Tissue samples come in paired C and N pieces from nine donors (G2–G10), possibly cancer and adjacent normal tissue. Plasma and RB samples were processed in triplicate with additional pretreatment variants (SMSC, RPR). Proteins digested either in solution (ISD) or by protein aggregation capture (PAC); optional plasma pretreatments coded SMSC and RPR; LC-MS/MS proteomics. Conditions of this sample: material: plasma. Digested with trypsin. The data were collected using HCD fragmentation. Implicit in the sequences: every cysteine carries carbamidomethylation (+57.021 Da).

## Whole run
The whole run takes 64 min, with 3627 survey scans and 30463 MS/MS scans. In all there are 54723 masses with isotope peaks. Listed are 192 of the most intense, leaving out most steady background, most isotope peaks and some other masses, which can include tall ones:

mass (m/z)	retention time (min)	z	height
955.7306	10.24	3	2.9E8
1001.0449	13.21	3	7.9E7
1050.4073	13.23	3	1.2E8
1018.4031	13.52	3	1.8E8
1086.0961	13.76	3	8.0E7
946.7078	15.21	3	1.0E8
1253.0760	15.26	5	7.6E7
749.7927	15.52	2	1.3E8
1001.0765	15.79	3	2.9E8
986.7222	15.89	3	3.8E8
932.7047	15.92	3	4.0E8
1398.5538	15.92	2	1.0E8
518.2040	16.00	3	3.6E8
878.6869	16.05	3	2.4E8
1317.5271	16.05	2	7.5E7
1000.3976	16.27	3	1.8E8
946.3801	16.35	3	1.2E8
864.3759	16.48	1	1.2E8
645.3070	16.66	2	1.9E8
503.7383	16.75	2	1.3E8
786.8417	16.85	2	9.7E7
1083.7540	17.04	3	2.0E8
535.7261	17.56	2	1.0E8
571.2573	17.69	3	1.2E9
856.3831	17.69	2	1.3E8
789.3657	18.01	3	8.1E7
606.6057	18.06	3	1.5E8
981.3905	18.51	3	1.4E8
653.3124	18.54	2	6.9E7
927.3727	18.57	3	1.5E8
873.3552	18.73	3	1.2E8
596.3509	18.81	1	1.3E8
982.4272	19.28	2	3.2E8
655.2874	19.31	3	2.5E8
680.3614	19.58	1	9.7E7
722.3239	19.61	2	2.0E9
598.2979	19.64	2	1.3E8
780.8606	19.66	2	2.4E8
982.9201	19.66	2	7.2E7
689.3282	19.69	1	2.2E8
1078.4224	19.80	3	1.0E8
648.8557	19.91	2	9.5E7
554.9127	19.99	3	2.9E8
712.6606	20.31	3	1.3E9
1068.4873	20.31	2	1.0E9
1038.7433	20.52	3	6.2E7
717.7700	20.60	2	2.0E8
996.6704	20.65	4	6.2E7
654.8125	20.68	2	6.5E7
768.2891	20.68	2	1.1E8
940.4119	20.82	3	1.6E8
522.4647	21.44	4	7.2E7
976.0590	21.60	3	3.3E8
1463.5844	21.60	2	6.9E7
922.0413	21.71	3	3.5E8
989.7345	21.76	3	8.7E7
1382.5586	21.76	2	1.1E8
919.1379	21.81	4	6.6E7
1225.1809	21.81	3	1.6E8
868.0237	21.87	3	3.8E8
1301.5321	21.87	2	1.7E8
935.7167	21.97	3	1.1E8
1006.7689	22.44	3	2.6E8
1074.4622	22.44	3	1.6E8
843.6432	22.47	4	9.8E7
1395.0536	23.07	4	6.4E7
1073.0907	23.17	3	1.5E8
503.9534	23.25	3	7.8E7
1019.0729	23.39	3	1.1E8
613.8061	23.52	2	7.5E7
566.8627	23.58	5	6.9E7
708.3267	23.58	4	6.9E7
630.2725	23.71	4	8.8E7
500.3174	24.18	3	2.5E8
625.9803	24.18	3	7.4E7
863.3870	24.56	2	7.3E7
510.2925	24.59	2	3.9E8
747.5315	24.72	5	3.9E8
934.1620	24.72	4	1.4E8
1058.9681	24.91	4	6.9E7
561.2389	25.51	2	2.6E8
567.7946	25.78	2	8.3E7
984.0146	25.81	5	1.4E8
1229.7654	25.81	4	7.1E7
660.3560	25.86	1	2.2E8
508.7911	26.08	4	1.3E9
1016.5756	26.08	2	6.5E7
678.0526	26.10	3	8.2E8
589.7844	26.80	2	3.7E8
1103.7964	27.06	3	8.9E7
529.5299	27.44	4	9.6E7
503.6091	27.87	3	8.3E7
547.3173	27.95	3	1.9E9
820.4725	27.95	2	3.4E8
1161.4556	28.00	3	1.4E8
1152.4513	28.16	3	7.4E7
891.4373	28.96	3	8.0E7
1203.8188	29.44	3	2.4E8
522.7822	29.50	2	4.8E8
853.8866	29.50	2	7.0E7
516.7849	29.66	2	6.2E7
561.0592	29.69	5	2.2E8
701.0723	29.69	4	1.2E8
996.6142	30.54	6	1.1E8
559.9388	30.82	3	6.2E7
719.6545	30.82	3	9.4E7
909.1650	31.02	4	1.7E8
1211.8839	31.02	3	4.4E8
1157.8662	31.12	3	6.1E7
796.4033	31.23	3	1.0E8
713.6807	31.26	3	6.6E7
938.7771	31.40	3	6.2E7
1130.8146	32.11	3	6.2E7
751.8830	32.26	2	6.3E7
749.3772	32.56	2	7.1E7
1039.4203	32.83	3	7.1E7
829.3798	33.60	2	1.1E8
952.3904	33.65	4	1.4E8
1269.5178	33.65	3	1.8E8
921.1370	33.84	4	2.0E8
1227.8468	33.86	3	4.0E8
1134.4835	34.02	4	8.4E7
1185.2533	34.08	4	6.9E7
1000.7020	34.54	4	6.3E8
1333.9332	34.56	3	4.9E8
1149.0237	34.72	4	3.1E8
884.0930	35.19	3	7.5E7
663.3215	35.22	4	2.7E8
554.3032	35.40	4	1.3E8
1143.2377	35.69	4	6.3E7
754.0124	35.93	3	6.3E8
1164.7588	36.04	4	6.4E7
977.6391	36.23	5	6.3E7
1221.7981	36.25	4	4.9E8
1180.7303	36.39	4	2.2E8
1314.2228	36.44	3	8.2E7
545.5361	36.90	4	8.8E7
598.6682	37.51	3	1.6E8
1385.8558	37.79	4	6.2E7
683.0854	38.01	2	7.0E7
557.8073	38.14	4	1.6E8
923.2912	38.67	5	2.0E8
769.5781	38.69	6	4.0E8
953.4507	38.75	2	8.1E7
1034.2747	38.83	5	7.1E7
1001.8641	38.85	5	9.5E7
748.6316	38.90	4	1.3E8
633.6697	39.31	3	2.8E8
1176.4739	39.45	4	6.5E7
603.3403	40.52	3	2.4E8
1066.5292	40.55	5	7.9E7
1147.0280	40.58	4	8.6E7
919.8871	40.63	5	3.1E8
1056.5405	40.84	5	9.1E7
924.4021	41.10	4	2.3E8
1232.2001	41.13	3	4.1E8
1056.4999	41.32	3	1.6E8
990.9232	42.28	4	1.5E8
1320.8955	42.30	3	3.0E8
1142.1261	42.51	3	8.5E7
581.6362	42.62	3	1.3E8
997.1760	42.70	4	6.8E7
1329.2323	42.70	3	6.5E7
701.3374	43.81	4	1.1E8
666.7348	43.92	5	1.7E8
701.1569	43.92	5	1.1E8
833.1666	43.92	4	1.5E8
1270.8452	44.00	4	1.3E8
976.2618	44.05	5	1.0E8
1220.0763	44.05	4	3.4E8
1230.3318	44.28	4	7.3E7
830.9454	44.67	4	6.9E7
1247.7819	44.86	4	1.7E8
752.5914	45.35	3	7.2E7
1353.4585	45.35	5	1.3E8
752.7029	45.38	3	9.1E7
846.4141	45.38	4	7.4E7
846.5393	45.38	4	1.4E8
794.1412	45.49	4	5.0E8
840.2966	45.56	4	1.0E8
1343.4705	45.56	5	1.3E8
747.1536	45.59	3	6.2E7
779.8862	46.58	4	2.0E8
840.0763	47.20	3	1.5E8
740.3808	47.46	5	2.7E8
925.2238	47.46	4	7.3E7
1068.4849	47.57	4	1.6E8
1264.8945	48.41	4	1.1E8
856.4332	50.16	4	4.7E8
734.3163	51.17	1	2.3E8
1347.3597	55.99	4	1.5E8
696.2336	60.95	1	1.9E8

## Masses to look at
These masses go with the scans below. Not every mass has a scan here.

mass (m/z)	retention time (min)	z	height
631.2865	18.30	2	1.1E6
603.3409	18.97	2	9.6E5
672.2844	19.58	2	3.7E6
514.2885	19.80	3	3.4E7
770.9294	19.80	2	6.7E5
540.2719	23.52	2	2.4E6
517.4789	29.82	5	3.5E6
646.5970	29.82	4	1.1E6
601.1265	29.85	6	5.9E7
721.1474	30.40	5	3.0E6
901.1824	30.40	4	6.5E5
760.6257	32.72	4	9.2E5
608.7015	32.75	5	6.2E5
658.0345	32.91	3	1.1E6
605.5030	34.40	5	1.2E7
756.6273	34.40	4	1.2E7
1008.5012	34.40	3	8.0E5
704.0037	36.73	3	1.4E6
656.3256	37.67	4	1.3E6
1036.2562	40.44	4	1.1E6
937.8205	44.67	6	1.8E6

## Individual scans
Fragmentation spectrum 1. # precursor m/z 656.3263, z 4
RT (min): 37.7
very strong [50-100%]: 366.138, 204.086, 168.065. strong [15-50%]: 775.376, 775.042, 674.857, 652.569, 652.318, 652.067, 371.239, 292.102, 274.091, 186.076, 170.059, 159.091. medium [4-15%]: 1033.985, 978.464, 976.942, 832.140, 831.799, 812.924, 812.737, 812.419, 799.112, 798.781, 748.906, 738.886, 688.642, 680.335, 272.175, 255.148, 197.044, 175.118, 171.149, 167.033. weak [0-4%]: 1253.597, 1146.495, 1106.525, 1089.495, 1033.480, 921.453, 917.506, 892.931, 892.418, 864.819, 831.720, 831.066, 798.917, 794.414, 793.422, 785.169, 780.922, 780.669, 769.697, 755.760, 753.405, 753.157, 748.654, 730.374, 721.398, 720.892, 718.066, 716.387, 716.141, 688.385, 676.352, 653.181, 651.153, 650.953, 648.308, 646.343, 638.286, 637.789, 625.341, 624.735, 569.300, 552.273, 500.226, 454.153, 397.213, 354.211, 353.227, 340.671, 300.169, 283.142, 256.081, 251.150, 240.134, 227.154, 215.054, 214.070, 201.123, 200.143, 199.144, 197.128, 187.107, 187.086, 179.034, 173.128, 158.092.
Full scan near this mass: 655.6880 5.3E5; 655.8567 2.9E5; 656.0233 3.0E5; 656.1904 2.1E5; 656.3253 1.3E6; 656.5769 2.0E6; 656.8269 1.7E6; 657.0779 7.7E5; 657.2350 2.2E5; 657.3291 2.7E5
Peptide candidates: {"WLGRYYCFQGNQFLRFDPVR": 0.90}
Assigned peaks:
371.239 → y3
775.376 → y18+++ M+1
652.318 → precursor-NH3++++ M+1
652.569 → precursor-NH3++++ M+2
159.091 → immonium W
775.042 → y18+++
652.067 → precursor-NH3++++
674.857 → y11++
812.737 → y19+++
272.175 → a2
175.118 → y1
738.886 → y12++
812.924 → y13++ M+1
812.419 → y13++
300.169 → b2
500.226 → b7++
730.374 → y12-NH3++
354.211 → y3-NH3
638.286 → b9++ M+1
158.092 → y1-NH3
353.227 → y3-H2O
637.789 → b9++
676.352 → b5
646.343 → y10++

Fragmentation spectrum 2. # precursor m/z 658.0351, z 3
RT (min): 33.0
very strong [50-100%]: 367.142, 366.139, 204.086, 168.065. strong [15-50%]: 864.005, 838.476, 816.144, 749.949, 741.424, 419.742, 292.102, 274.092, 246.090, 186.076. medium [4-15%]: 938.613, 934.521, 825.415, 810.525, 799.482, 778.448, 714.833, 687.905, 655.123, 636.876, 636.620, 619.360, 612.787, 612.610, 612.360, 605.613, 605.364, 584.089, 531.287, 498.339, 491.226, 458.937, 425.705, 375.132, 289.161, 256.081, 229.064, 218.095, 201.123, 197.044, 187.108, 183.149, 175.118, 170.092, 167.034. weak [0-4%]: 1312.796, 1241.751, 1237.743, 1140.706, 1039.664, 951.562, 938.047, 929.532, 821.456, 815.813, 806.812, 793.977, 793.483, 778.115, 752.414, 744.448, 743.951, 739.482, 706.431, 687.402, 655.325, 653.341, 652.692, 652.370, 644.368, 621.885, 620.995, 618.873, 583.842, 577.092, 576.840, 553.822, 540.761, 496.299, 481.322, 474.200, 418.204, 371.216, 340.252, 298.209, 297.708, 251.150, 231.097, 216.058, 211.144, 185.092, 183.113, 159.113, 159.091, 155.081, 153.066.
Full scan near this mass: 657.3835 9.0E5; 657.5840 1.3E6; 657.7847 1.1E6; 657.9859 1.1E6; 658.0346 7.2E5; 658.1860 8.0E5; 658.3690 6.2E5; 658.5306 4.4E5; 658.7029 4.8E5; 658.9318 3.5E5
Peptide candidates: {"NMEVSVATTTKAQIPILR": 0.99}
Assigned peaks:
864.005 → y16++
749.949 → y14++
246.090 → b2
799.482 → y15++
218.095 → a2
498.339 → y4
810.525 → y7
375.132 → b3
175.118 → y1
938.613 → y8
229.064 → b2-NH3
706.431 → y13++
1241.751 → y11
1312.796 → y12
1140.706 → y10
1039.664 → y9
474.200 → b4
739.482 → y6
929.532 → y17++
793.483 → y7-NH3
Probable second peptide in the scan: RPVKLLSGGNTLHLVSTTKTEVIPPLIENR [z=5] - y2 289.161, y3 418.204, b4 481.322, y4 531.287, y5 644.368, y6 741.424, y7 838.476, y8 951.562

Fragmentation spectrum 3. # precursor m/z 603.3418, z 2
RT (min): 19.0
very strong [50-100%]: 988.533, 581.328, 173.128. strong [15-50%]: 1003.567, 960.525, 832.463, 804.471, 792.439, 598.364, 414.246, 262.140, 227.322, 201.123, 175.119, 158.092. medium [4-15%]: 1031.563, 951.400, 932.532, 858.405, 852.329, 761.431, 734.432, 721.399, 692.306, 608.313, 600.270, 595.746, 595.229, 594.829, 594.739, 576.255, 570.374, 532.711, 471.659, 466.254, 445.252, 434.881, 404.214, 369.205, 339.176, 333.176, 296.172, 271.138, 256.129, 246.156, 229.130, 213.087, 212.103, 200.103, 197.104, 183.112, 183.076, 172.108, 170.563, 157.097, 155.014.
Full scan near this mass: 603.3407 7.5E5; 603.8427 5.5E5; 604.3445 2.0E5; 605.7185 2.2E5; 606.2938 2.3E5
Peptide candidates: {"TVGRALYAQAR": 0.99}
Assigned peaks:
173.128 → a2
988.533 → y9-NH3
175.119 → y1
792.439 → y7
201.123 → b2
832.463 → b8
414.246 → b4
960.525 → b9
158.092 → y1-NH3
1003.567 → a10
804.471 → a8
598.364 → b6
608.313 → y5
761.431 → b7
445.252 → y4
721.399 → y6
229.130 → y2-NH3
932.532 → a9
246.156 → y2
200.103 → internal AQ
594.829 → precursor-NH3++
172.108 → internal AQ-CO
570.374 → a6
157.097 → internal VG
1031.563 → b10
466.254 → y8-NH3++
183.112 → b2-H2O
271.138 → internal AQA

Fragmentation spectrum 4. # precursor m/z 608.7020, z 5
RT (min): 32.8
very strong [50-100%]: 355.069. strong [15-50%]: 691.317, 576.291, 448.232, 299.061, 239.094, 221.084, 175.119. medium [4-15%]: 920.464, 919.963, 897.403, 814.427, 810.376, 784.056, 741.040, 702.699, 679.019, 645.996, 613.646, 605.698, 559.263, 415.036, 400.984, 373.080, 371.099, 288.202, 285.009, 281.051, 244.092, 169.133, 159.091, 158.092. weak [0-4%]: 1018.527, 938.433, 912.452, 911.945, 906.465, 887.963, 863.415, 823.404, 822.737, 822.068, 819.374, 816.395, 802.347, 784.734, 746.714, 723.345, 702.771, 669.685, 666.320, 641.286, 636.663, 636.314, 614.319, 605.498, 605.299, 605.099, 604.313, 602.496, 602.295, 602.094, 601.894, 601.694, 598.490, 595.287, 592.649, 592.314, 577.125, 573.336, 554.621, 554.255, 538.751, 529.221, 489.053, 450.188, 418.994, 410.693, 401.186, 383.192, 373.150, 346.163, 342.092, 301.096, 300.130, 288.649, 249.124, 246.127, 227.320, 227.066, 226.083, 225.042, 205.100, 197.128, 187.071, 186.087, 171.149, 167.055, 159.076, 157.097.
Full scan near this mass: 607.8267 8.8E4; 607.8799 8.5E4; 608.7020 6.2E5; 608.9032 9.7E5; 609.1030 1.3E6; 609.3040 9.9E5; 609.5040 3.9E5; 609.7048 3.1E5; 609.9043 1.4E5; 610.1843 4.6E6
Peptide candidates: {"NANFKFTDHLKYVM(ox)LPVADQDQCIR": 0.99}
Assigned peaks:
448.232 → y3
691.317 → y5
576.291 → y4
175.119 → y1
679.019 → b17+++
702.699 → b18+++
741.040 → b19+++
920.464 → b15++ M+1
288.202 → y2
158.092 → a2
559.263 → y4-NH3
613.646 → b15+++
919.963 → b15++
645.996 → b16+++
605.698 → precursor-NH3^5 M+2
383.192 → internal PVAD
186.087 → b2
863.415 → b14++
802.347 → y6-NH3
605.099 → precursor-H2O^5
605.498 → precursor-NH3^5 M+1
605.299 → precursor-NH3^5
288.649 → y4++
401.186 → y6-H2O++
300.130 → b3
822.068 → b21+++
823.404 → b7
819.374 → y6
346.163 → y5++
938.433 → b8

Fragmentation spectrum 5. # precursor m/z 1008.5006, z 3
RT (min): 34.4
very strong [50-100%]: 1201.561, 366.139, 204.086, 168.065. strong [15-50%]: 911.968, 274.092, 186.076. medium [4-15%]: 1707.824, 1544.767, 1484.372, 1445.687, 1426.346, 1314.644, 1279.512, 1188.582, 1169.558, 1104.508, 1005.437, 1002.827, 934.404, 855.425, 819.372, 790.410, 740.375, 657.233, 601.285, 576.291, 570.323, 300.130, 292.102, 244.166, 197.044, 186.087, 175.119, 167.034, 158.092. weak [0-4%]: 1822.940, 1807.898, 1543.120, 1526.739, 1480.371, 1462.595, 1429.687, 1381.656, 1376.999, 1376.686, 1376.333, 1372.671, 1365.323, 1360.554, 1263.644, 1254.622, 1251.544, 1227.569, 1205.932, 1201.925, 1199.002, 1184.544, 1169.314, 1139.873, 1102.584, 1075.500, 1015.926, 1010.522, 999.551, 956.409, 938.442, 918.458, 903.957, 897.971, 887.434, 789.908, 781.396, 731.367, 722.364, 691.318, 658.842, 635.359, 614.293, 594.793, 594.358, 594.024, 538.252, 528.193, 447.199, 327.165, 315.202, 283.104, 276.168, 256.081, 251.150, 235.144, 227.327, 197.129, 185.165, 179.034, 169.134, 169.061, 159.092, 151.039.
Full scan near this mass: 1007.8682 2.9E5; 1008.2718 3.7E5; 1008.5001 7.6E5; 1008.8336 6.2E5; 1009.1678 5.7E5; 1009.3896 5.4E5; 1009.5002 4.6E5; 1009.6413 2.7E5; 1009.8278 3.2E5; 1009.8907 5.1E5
Against scan 4, this peptide measures about 15.99 Da lighter. Recurring here: scan 4's b2, b3, b8, y1, y4, y5 and y6. Shifted by that mass, divided by the ion's charge: scan 4's b14++ to 855.425, b15++ to 911.968.
Peptide candidates: {"NANFKFTDHLKYVMLPVADQDQCIR": 0.99}
Assigned peaks:
1201.561 → y10
911.968 → b15++
576.291 → y4
186.087 → b2
819.372 → y6
1445.687 → y12
1005.437 → y8
1314.644 → y11
1002.827 → precursor-NH3+++
855.425 → b14++
740.375 → b12++
1104.508 → y9
1707.824 → y14
934.404 → y7
175.119 → y1
790.410 → b13++ M+1
601.285 → y10++
1544.767 → y13
300.130 → b3
1188.582 → b10
158.092 → a2
789.908 → b13++
938.442 → b8
658.842 → b11++
1822.940 → b15
447.199 → b4
691.318 → y5
594.793 → b10++
731.367 → b12-H2O++
1184.544 → y10-NH3
538.252 → b9++
722.364 → b6
1526.739 → y13-H2O
918.458 → y15++
781.396 → b13-NH3++
169.061 → b2-NH3
283.104 → b3-NH3
1075.500 → b9

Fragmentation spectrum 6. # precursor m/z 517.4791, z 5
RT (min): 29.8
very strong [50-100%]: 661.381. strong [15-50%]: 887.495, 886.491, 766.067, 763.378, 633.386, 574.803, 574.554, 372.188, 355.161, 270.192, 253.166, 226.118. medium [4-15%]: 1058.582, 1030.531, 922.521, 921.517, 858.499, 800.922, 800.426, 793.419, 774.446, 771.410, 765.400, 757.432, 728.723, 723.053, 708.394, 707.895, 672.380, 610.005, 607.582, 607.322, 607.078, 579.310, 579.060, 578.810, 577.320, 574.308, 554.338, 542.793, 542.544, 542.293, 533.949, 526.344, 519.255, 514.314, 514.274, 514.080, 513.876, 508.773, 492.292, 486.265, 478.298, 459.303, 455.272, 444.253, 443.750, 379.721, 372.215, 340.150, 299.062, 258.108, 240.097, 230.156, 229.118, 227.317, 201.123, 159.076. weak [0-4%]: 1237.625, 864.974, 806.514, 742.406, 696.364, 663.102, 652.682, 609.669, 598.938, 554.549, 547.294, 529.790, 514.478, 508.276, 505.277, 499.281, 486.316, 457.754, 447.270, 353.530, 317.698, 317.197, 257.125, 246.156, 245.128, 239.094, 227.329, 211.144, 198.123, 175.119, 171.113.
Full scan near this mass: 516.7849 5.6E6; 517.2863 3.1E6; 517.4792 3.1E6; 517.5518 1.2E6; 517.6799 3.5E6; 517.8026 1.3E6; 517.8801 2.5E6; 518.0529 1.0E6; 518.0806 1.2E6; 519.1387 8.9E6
Peptide candidates: {"TGLQEVEVKAAVYHHFISDGVRK": 0.90}
Assigned peaks:
230.156 → y4++
514.080 → precursor-NH3^5
459.303 → y4
159.076 → b2
513.876 → precursor-H2O^5
728.723 → y19+++
922.521 → y8 M+1
921.517 → y8
771.410 → y20+++
610.005 → y16+++ M+1
774.446 → y7
800.426 → y14++
533.949 → y14+++
1058.582 → y9
609.669 → y16+++
529.790 → y9++
353.530 → y9+++
652.682 → y17+++
Probable second peptide in the scan: IRPFFPQQ [z=2] - b2 270.192, y3 372.188, b4 514.314, y4 519.255, b5 661.381, y6 763.378, b7 886.491

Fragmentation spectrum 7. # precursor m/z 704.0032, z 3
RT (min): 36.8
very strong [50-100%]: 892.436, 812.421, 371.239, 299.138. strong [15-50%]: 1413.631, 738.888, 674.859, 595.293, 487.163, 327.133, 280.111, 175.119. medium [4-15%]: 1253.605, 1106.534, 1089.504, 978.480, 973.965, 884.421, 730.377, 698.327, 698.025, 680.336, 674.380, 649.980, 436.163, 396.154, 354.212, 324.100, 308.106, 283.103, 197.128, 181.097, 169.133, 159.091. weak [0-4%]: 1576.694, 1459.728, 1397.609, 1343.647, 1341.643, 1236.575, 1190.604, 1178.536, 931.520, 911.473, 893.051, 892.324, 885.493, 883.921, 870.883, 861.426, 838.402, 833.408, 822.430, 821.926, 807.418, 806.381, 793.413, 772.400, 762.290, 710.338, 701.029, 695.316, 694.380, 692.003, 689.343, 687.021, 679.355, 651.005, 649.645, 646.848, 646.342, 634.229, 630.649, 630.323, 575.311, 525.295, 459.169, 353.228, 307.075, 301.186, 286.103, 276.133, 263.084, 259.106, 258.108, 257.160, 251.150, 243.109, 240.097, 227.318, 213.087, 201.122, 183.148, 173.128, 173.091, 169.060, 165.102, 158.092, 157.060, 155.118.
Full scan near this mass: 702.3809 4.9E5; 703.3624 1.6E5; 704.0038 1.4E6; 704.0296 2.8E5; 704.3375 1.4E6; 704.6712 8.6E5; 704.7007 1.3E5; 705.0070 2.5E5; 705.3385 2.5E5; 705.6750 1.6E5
Compared with scan 1, this peptide measures about 512.29 Da lighter. Recurring here: scan 1's y1, y3, y10++, y11++, y12++ and y13++.
Peptide candidates: {"YYCFQGNQFLRFDPVR": 0.99}
Assigned peaks:
371.239 → y3
892.436 → y14++
299.138 → a2
812.421 → y13++
175.119 → y1
674.859 → y11++
738.888 → y12++
327.133 → b2
280.111 → internal CF-CO
595.293 → y14+++
487.163 → b3
973.965 → y15++
730.377 → y12-NH3++
698.327 → precursor-NH3+++
308.106 → internal CF
354.212 → y3-NH3
169.133 → internal PV-CO
324.100 → internal YC
884.421 → y14-NH3++ M+1
436.163 → internal CFQ
197.128 → internal PV
276.133 → internal FQ
883.921 → y14-NH3++
646.848 → y10++ M+1
158.092 → y1-NH3
257.160 → y2-NH3
213.087 → internal DP
649.645 → y15+++
762.290 → b5
646.342 → y10++
885.493 → y7-NH3
459.169 → a3
353.228 → y3-H2O
634.229 → b4
1459.728 → y12-NH3
525.295 → y8++
243.109 → internal NQ

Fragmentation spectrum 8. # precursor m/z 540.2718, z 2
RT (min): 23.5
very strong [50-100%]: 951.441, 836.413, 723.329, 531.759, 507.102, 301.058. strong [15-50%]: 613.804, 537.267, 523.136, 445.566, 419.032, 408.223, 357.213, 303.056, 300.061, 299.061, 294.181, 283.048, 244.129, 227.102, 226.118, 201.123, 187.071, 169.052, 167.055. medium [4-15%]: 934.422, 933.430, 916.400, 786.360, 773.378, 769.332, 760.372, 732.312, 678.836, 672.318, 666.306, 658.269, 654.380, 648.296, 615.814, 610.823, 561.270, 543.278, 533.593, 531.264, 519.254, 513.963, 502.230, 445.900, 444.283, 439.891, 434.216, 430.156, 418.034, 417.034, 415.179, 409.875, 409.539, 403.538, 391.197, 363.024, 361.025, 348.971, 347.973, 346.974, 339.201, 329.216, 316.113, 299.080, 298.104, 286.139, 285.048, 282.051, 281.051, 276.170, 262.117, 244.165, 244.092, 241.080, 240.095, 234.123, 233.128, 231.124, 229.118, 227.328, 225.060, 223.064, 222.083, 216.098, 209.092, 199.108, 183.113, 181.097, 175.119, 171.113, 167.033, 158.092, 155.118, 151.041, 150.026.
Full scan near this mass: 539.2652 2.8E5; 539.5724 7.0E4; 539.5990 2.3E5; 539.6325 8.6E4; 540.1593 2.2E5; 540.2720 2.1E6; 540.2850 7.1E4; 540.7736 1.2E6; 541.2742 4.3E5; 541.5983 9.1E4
Peptide candidates: {"KDLGEENFK": 0.99}
Assigned peaks:
951.441 → y8
723.329 → y6
531.759 → precursor-NH3++
836.413 → y7
294.181 → y2
226.118 → b2-H2O
408.223 → y3
227.102 → b2-NH3
537.267 → y4
244.129 → b2
357.213 → b3
934.422 → y8-NH3
531.264 → precursor-H2O++
786.360 → b7
769.332 → b7-NH3
391.197 → y3-NH3
276.170 → y2-H2O
316.113 → internal GEE
199.108 → b4-NH3++
286.139 → internal DLG
933.430 → b8
666.306 → y5
519.254 → y4-H2O
339.201 → b3-H2O
329.216 → a3
672.318 → b6
648.296 → y5-H2O
430.156 → internal GEEN
916.400 → b8-NH3
298.104 → internal GEE-H2O
415.179 → internal DLGE
543.278 → b5

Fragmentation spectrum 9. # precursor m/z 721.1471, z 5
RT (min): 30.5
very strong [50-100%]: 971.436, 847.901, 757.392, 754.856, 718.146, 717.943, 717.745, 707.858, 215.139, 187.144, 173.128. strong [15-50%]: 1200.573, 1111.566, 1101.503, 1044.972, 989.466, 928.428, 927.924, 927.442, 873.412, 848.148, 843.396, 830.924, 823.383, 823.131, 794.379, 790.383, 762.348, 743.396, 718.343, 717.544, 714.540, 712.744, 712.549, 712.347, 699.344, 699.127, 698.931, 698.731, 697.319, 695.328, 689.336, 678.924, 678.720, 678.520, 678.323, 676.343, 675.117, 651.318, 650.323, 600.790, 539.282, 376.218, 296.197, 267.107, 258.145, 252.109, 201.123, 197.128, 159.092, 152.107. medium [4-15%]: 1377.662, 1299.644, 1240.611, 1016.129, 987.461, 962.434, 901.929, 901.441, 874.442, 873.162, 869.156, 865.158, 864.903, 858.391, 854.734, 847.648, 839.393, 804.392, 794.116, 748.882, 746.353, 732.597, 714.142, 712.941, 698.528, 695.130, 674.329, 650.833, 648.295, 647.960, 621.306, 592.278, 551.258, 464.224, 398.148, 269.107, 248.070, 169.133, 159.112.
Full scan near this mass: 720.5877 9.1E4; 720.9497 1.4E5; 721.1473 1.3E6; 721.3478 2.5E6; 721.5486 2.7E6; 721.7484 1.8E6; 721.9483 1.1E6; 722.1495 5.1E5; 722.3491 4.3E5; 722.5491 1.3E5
Peptide candidates: {"LTVDKSRWQEGNVFSCSVMHEALHNHYTQK": 0.99}
Assigned peaks:
717.943 → precursor-NH3^5 M+1
757.392 → b13++
717.745 → precursor-NH3^5
718.146 → precursor-NH3^5 M+2
187.144 → a2
754.856 → y12++
847.901 → y14++
707.858 → b12++
971.436 → y16++
215.139 → b2
173.128 → internal TV-CO
928.428 → y15++ M+1
689.336 → y11++
698.731 → y29^5 M+1
698.931 → y29^5 M+2
927.924 → y15++
790.383 → y6
376.218 → y3
676.343 → y5
539.282 → y4
197.128 → b2-H2O
678.520 → y28^5 M+1
1044.972 → y17++
678.720 → y28^5 M+2
830.924 → b14++
718.343 → precursor-NH3^5 M+3
717.544 → precursor-H2O^5
258.145 → y2-NH3
296.197 → b3-H2O
1111.566 → y9
699.344 → b12-NH3++
267.107 → internal HE
699.127 → y29^5 M+3
201.123 → internal TV
989.466 → b17-NH3++
927.442 → y7
678.323 → y28^5
252.109 → internal HN
678.924 → y28^5 M+3
159.092 → immonium W
648.295 → y16+++ M+1
248.070 → internal SC
839.393 → y14-NH3++
650.833 → b11++
804.392 → y13++
464.224 → y7++
1240.611 → y10
748.882 → b13-NH3++
962.434 → y16-H2O++
854.734 → b22+++
698.528 → y29^5
874.442 → b15++
1377.662 → y11
398.148 → internal MHE
269.107 → internal MH
647.960 → y16+++

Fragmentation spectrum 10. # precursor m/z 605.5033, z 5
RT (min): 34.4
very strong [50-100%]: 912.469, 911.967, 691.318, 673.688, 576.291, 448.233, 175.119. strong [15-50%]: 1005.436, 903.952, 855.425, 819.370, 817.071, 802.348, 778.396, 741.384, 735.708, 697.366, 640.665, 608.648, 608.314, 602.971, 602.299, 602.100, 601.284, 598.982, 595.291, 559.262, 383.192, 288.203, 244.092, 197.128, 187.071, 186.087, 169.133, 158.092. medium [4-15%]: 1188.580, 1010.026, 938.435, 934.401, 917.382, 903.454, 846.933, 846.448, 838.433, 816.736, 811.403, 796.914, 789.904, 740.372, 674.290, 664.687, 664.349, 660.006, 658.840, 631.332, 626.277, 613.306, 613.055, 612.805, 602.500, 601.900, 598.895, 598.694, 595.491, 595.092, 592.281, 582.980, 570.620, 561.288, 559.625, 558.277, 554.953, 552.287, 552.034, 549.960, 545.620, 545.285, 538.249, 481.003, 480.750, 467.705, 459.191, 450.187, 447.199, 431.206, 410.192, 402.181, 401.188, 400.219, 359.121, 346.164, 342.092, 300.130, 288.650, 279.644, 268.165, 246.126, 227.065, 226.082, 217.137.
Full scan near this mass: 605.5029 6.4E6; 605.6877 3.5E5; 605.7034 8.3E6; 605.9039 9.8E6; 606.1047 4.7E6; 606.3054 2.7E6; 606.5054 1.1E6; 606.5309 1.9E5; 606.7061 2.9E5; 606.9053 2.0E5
The same neutral mass as scan 5, at another charge and at about the same time. Shared peaks include scan 5's b15++, y1, y4, y5, y6, y7, y8 and y10++.
Peptide candidates: {"NANFKFTDHLKYVMLPVADQDQCIR": 0.99}
Assigned peaks:
691.318 → y5
448.233 → y3
576.291 → y4
912.469 → b15++ M+1
175.119 → y1
911.967 → b15++
673.688 → b17+++
169.133 → internal PV-CO
697.366 → b18+++
608.648 → b15+++ M+1
640.665 → b16+++
735.708 → b19+++
559.262 → y4-NH3
608.314 → b15+++
288.203 → y2
601.284 → y10++
855.425 → b14++
244.092 → internal DQ
197.128 → internal PV
186.087 → b2
158.092 → a2
802.348 → y6-NH3
383.192 → internal PVAD
1005.436 → y8
819.370 → y6
602.100 → precursor-NH3^5
187.071 → internal AD
817.071 → y20+++
602.299 → precursor-NH3^5 M+1
778.396 → b20+++
934.401 → y7
410.192 → y6++
268.165 → internal PVA
346.164 → y5++
601.900 → precursor-H2O^5
401.188 → y6-H2O++
789.904 → b13++
740.372 → b12++
816.736 → b21+++
674.290 → y5-NH3
1010.026 → b17++
1188.580 → b10
300.130 → b3
938.435 → b8
459.191 → y7-NH3++
570.620 → b14+++
538.249 → b9++
467.705 → y7++
626.277 → internal PVADQD
359.121 → internal DQD
288.650 → y4++
602.500 → precursor-NH3^5 M+2
447.199 → b4
917.382 → y7-NH3
903.454 → b15-NH3++
431.206 → y3-NH3
402.181 → internal QCI
592.281 → y10-H2O++
658.840 → b11++
558.277 → y4-H2O

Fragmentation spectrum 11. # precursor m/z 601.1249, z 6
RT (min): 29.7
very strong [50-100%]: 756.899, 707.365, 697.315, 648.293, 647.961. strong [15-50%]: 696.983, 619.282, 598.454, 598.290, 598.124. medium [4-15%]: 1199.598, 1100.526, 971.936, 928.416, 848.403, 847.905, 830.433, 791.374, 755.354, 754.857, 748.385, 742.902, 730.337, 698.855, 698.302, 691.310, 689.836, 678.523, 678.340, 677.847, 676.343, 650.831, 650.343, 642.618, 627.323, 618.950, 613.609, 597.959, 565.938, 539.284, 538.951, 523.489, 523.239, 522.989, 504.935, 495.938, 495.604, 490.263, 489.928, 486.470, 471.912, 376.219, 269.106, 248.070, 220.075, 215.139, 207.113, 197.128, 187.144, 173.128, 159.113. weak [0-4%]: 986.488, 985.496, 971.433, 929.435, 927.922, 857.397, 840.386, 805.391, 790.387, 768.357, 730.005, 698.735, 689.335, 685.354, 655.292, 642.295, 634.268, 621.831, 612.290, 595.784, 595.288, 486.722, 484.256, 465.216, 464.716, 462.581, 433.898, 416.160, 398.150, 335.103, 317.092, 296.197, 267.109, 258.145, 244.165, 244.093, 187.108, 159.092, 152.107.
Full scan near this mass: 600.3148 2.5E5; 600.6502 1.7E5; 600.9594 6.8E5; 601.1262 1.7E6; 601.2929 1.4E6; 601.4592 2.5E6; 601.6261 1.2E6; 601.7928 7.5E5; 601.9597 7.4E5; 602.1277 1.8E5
Peptide candidates: {"LTVDKSRWQQGNVFSCSVMHEALHNHYTQK with an M+1 precursor": 0.90}
Assigned peaks:
648.293 → y16+++ M+1
707.365 → b12++
756.899 → b13++
647.961 → y16+++
697.315 → y17+++ M+1
696.983 → y17+++
598.454 → precursor-NH3^6 M+2
598.290 → precursor-NH3^6 M+1
619.282 → y15+++ M+1
598.124 → precursor-NH3^6
471.912 → b12+++
618.950 → y15+++
187.144 → a2
848.403 → y14++ M+1
539.284 → y4
215.139 → b2
698.855 → b12-NH3++
248.070 → internal SC
650.343 → b11++
730.337 → y18+++ M+1
748.385 → b13-NH3++
676.343 → y5
847.905 → y14++
504.935 → b13+++
755.354 → y12++ M+1
689.836 → y11++ M+1
928.416 → y15++ M+1
376.219 → y3
754.857 → y12++
269.106 → internal MH
197.128 → b2-H2O
597.959 → precursor-H2O^6
220.075 → internal SC-CO
159.113 → internal SV-CO
971.936 → y16++ M+1
830.433 → b14++
689.335 → y11++
730.005 → y18+++
296.197 → b3-H2O
159.092 → immonium W
433.898 → b11+++
790.387 → y6
187.108 → internal SV
317.092 → internal SCS-H2O
621.831 → b10++
258.145 → y2-NH3
398.150 → internal MHE
267.109 → internal HE
971.433 → y16++
612.290 → y10-NH3++
927.922 → y15++
335.103 → internal SCS

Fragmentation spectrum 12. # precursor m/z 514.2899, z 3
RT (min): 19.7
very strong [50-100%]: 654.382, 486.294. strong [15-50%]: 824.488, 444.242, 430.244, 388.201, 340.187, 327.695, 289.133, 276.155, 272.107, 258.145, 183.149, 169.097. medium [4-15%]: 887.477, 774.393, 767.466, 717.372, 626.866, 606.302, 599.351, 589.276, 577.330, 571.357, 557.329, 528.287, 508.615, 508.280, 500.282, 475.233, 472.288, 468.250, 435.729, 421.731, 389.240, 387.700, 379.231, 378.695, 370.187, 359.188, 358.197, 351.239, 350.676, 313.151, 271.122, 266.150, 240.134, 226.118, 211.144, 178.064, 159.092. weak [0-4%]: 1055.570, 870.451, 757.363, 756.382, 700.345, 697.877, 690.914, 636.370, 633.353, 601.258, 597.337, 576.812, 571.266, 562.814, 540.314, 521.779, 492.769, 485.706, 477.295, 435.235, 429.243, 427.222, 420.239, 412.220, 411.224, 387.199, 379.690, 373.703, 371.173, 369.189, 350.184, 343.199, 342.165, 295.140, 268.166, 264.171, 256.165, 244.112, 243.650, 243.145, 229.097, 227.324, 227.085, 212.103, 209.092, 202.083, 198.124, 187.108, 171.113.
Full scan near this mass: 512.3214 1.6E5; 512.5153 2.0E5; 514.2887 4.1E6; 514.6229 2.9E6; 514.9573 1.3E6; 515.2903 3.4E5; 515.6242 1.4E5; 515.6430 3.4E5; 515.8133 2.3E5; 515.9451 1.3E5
Peptide candidates: {"CKVSNKGLPAPIEK": 0.99}
Assigned peaks:
654.382 → y6
486.294 → y4
444.242 → b8++
327.695 → y6++
258.145 → y2-H2O
276.155 → y2
183.149 → internal LP-CO
388.201 → b3
169.097 → internal PA
824.488 → y8
340.187 → internal PIE
272.107 → b2-NH3
289.133 → b2
557.329 → y5
211.144 → internal LP
508.615 → precursor-NH3+++
387.700 → b7++
271.122 → b2-H2O
626.866 → y12++
508.280 → internal PAPIE
378.695 → b7-H2O++
359.188 → b6++
528.287 → b10++
266.150 → internal PAP
887.477 → b8
589.276 → b5
435.729 → b8-NH3++
717.372 → b6
350.676 → b6-NH3++
379.231 → internal LPAP
774.393 → b7
475.233 → b4
767.466 → y7
389.240 → y3
370.187 → b3-H2O
577.330 → y11++
387.199 → internal SNKG
757.363 → b7-NH3
697.877 → b13++
633.353 → b12++
870.451 → b8-NH3
243.650 → y4++
435.235 → b8-H2O++
171.113 → internal GL
371.173 → b3-NH3
411.224 → internal APIE
350.184 → b6-H2O++
576.812 → b11++
1055.570 → b10
756.382 → b7-H2O
636.370 → y6-H2O
700.345 → b6-NH3
429.243 → internal KVSN
492.769 → b9++
295.140 → b5++
690.914 → y13++
243.145 → internal NK
187.108 → internal VS
571.266 → b5-H2O
268.166 → internal GLP
202.083 → internal SN

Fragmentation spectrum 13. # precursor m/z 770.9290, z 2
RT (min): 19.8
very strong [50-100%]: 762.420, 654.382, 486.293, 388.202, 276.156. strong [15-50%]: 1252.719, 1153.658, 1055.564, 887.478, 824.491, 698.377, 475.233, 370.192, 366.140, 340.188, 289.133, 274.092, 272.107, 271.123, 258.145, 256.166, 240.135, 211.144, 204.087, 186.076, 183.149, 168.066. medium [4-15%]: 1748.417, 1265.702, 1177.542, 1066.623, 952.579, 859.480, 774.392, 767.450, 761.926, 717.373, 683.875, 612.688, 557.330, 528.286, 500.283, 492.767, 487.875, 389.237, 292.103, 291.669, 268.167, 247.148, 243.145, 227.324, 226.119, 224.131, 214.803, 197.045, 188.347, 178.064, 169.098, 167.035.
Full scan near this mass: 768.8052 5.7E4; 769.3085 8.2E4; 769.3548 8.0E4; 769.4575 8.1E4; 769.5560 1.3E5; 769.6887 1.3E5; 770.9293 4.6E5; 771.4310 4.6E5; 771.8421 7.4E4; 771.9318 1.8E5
Same neutral mass as scan 12, in a different charge state and at about the same time. Recurring here: that scan's b10, b10++, y2, y3, y4, y5, y6 and y8.
Peptide candidates: {"CKVSNKGLPAPIEK": 0.99}
Assigned peaks:
486.293 → y4
654.382 → y6
388.202 → b3
762.420 → precursor-NH3++
276.156 → y2
289.133 → b2
258.145 → y2-H2O
1055.564 → b10
183.149 → internal LP-CO
824.491 → y8
272.107 → b2-NH3
887.478 → b8
1153.658 → y11
340.188 → internal PIE
1252.719 → y12
271.123 → b2-H2O
211.144 → internal LP
475.233 → b4
370.192 → b3-H2O
169.098 → internal PA
389.237 → y3
717.373 → b6
1265.702 → b12
557.330 → y5
952.579 → y9
859.480 → a8
761.926 → precursor-H2O++
528.286 → b10++
1066.623 → y10
268.167 → internal GLP
774.392 → b7
492.767 → b9++
243.145 → internal NK

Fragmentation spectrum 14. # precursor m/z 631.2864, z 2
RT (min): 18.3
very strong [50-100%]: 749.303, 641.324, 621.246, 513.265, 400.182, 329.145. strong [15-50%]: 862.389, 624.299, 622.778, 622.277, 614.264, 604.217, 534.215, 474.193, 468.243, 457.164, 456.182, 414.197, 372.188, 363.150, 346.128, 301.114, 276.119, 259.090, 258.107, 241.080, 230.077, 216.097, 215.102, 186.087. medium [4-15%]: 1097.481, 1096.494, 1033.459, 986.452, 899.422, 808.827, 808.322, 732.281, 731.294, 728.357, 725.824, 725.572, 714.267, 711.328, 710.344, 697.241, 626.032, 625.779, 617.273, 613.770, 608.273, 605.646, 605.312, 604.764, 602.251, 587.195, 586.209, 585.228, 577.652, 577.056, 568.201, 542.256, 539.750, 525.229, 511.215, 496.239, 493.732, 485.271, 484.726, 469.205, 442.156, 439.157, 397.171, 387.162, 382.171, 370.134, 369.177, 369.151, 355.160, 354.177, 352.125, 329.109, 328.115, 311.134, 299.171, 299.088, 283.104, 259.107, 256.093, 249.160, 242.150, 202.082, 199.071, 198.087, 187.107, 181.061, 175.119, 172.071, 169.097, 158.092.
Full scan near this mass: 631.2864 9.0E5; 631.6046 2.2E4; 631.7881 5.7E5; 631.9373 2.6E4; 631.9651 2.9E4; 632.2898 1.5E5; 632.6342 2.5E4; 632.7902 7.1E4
Peptide candidates: {"VDNALQSGNSQE": 0.99}
Assigned peaks:
621.246 → y6
400.182 → b4
641.324 → b6
749.303 → y7
329.145 → b3
513.265 → b5
301.114 → internal DNA
216.097 → internal QS
414.197 → internal DNAL
215.102 → b2
624.299 → b6-NH3
258.107 → y2-H2O
259.090 → y2-NH3
622.778 → precursor-NH3++
534.215 → y5
363.150 → y3
604.217 → y6-NH3
230.077 → internal DN
372.188 → a4
862.389 → y8
346.128 → y3-NH3
276.119 → y2
186.087 → internal NA
622.277 → precursor-H2O++
732.281 → y7-NH3
299.171 → internal NAL
242.150 → internal LQ
731.294 → y7-H2O
485.271 → a5
496.239 → b5-NH3
986.452 → b10
187.107 → a2
387.162 → internal QSGN
172.071 → internal GN
198.087 → internal QS-H2O
899.422 → b9
158.092 → internal NA-CO
710.344 → b7-H2O
728.357 → b7
202.082 → internal NS
1097.481 → b11-NH3
311.134 → b3-H2O
382.171 → b4-H2O
1096.494 → b11-H2O
711.328 → b7-NH3

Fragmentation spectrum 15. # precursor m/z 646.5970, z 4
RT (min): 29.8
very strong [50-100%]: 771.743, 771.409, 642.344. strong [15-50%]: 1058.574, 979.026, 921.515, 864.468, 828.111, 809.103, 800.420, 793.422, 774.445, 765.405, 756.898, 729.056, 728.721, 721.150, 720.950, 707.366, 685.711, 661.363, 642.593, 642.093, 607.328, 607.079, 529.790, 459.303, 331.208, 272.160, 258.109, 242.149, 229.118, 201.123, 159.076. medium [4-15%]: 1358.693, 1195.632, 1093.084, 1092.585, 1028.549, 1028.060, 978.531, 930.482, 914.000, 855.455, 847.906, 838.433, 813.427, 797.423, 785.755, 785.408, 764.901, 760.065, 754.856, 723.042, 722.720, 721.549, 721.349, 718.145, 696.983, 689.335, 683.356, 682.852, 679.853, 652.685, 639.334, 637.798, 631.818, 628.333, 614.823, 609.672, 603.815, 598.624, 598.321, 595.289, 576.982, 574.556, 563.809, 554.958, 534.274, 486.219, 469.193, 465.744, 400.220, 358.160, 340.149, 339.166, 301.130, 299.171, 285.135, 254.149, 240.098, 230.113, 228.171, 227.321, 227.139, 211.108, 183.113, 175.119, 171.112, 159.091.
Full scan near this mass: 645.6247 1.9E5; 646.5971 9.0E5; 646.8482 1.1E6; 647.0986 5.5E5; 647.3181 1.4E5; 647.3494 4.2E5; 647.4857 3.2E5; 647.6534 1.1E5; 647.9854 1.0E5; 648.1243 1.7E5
The same neutral mass as scan 6, in a different charge state and at about the same time. The peaks in common include scan 6's y8, y9, y9++, y14++, y16+++, y17+++, y19+++ and y20+++.
Peptide candidates: {"TGLQEVEVKAAVYHHFISDGVRK": 0.99}
Assigned peaks:
771.743 → y20+++ M+1
771.409 → y20+++
642.344 → precursor-NH3++++
729.056 → y19+++ M+1
921.515 → y8
459.303 → y4
159.076 → b2
809.103 → y21+++
800.420 → y14++
774.445 → y7
828.111 → y22+++
728.721 → y19+++
864.468 → y15++
1058.574 → y9
642.593 → precursor-NH3++++ M+1
661.363 → y6
607.328 → y21++++ M+1
201.123 → internal IS
607.079 → y21++++
529.790 → y9++
642.093 → precursor-H2O++++
272.160 → b3
979.026 → y17++ M+1
685.711 → y18+++
229.118 → internal EV
242.149 → internal LQ
258.109 → internal QE
978.531 → y17++
764.901 → y13++
609.672 → y16+++
679.853 → y11++
1093.084 → y19++ M+1
914.000 → y16++
230.113 → internal QE-CO
254.149 → b3-H2O
1195.632 → y10
1028.060 → y18++
340.149 → internal EVE-H2O
285.135 → internal HF
1358.693 → y11
299.171 → internal GLQ
598.321 → y10++
652.685 → y17+++
183.113 → internal IS-H2O
1092.585 → y19++
628.333 → b6
171.112 → internal GL
563.809 → b11++
211.108 → internal EV-H2O
301.130 → internal YH
240.098 → internal QE-H2O
228.171 → internal VK
358.160 → internal EVE
486.219 → internal QEVE
554.958 → b15+++
838.433 → b8-H2O
400.220 → b4

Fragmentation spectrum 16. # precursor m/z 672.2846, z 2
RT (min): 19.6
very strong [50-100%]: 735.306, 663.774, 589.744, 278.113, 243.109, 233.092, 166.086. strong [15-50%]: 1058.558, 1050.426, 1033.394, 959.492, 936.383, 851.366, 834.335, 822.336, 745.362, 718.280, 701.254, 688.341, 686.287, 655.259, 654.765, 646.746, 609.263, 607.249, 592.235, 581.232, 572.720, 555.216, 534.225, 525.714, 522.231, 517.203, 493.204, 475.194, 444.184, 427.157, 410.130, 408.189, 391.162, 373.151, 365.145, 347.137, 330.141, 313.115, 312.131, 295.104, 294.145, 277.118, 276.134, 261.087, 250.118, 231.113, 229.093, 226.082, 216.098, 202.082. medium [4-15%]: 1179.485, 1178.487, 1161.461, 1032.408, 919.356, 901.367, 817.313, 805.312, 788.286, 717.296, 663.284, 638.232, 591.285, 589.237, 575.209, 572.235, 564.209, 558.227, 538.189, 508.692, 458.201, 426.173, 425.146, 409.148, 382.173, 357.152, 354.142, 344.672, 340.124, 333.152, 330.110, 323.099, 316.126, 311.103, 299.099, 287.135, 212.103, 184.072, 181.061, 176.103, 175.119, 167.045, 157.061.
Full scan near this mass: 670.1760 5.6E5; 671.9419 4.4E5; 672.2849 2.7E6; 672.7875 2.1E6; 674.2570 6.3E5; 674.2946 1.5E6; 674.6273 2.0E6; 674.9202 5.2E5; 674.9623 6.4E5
Peptide candidates: {"YNSQNQSNNQF": 0.99}
Assigned peaks:
278.113 → b2
735.306 → b6
243.109 → internal QN
166.086 → y1
663.774 → precursor-NH3++
277.118 → y2-NH3
276.134 → y2-H2O
444.184 → internal NSQN
609.263 → y5
718.280 → b6-NH3
365.145 → b3
607.249 → b5
294.145 → y2
202.082 → internal NS
493.204 → b4
261.087 → b2-NH3
216.098 → internal SQ
592.235 → y5-NH3
330.141 → internal NSQ
1050.426 → b9
408.189 → y3
822.336 → b7
936.383 → b8
851.366 → y7
391.162 → y3-NH3
522.231 → y4
250.118 → a2
475.194 → b4-H2O
312.131 → internal NSQ-H2O
229.093 → internal NN
1033.394 → b9-NH3
347.137 → b3-H2O
834.335 → y7-NH3
663.284 → precursor-H2O++
184.072 → internal NS-H2O
1161.461 → b10-NH3
717.296 → b6-H2O
1179.485 → b10 M+1
805.312 → b7-NH3
1178.487 → b10
589.237 → b5-H2O
357.152 → internal NNQ
316.126 → internal SNN
458.201 → internal SQNQ
919.356 → b8-NH3
1032.408 → b9-H2O

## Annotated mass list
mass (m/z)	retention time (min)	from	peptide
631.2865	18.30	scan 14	VDNALQSGNSQE
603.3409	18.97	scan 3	TVGRALYAQAR
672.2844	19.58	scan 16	YNSQNQSNNQF
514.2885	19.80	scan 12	CKVSNKGLPAPIEK
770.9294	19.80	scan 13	CKVSNKGLPAPIEK
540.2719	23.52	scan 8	KDLGEENFK
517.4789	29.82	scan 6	TGLQEVEVKAAVYHHFISDGVRK
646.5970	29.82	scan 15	TGLQEVEVKAAVYHHFISDGVRK
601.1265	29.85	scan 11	LTVDKSRWQQGNVFSCSVMHEALHNHYTQK with an M+1 precursor
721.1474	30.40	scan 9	LTVDKSRWQEGNVFSCSVMHEALHNHYTQK
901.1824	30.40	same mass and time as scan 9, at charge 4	LTVDKSRWQEGNVFSCSVMHEALHNHYTQK
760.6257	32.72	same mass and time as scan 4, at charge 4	NANFKFTDHLKYVM(ox)LPVADQDQCIR
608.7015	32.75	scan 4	NANFKFTDHLKYVM(ox)LPVADQDQCIR
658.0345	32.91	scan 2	NMEVSVATTTKAQIPILR
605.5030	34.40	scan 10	NANFKFTDHLKYVMLPVADQDQCIR
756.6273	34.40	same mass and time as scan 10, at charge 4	NANFKFTDHLKYVMLPVADQDQCIR
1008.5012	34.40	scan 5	NANFKFTDHLKYVMLPVADQDQCIR
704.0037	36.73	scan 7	YYCFQGNQFLRFDPVR
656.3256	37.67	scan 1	WLGRYYCFQGNQFLRFDPVR
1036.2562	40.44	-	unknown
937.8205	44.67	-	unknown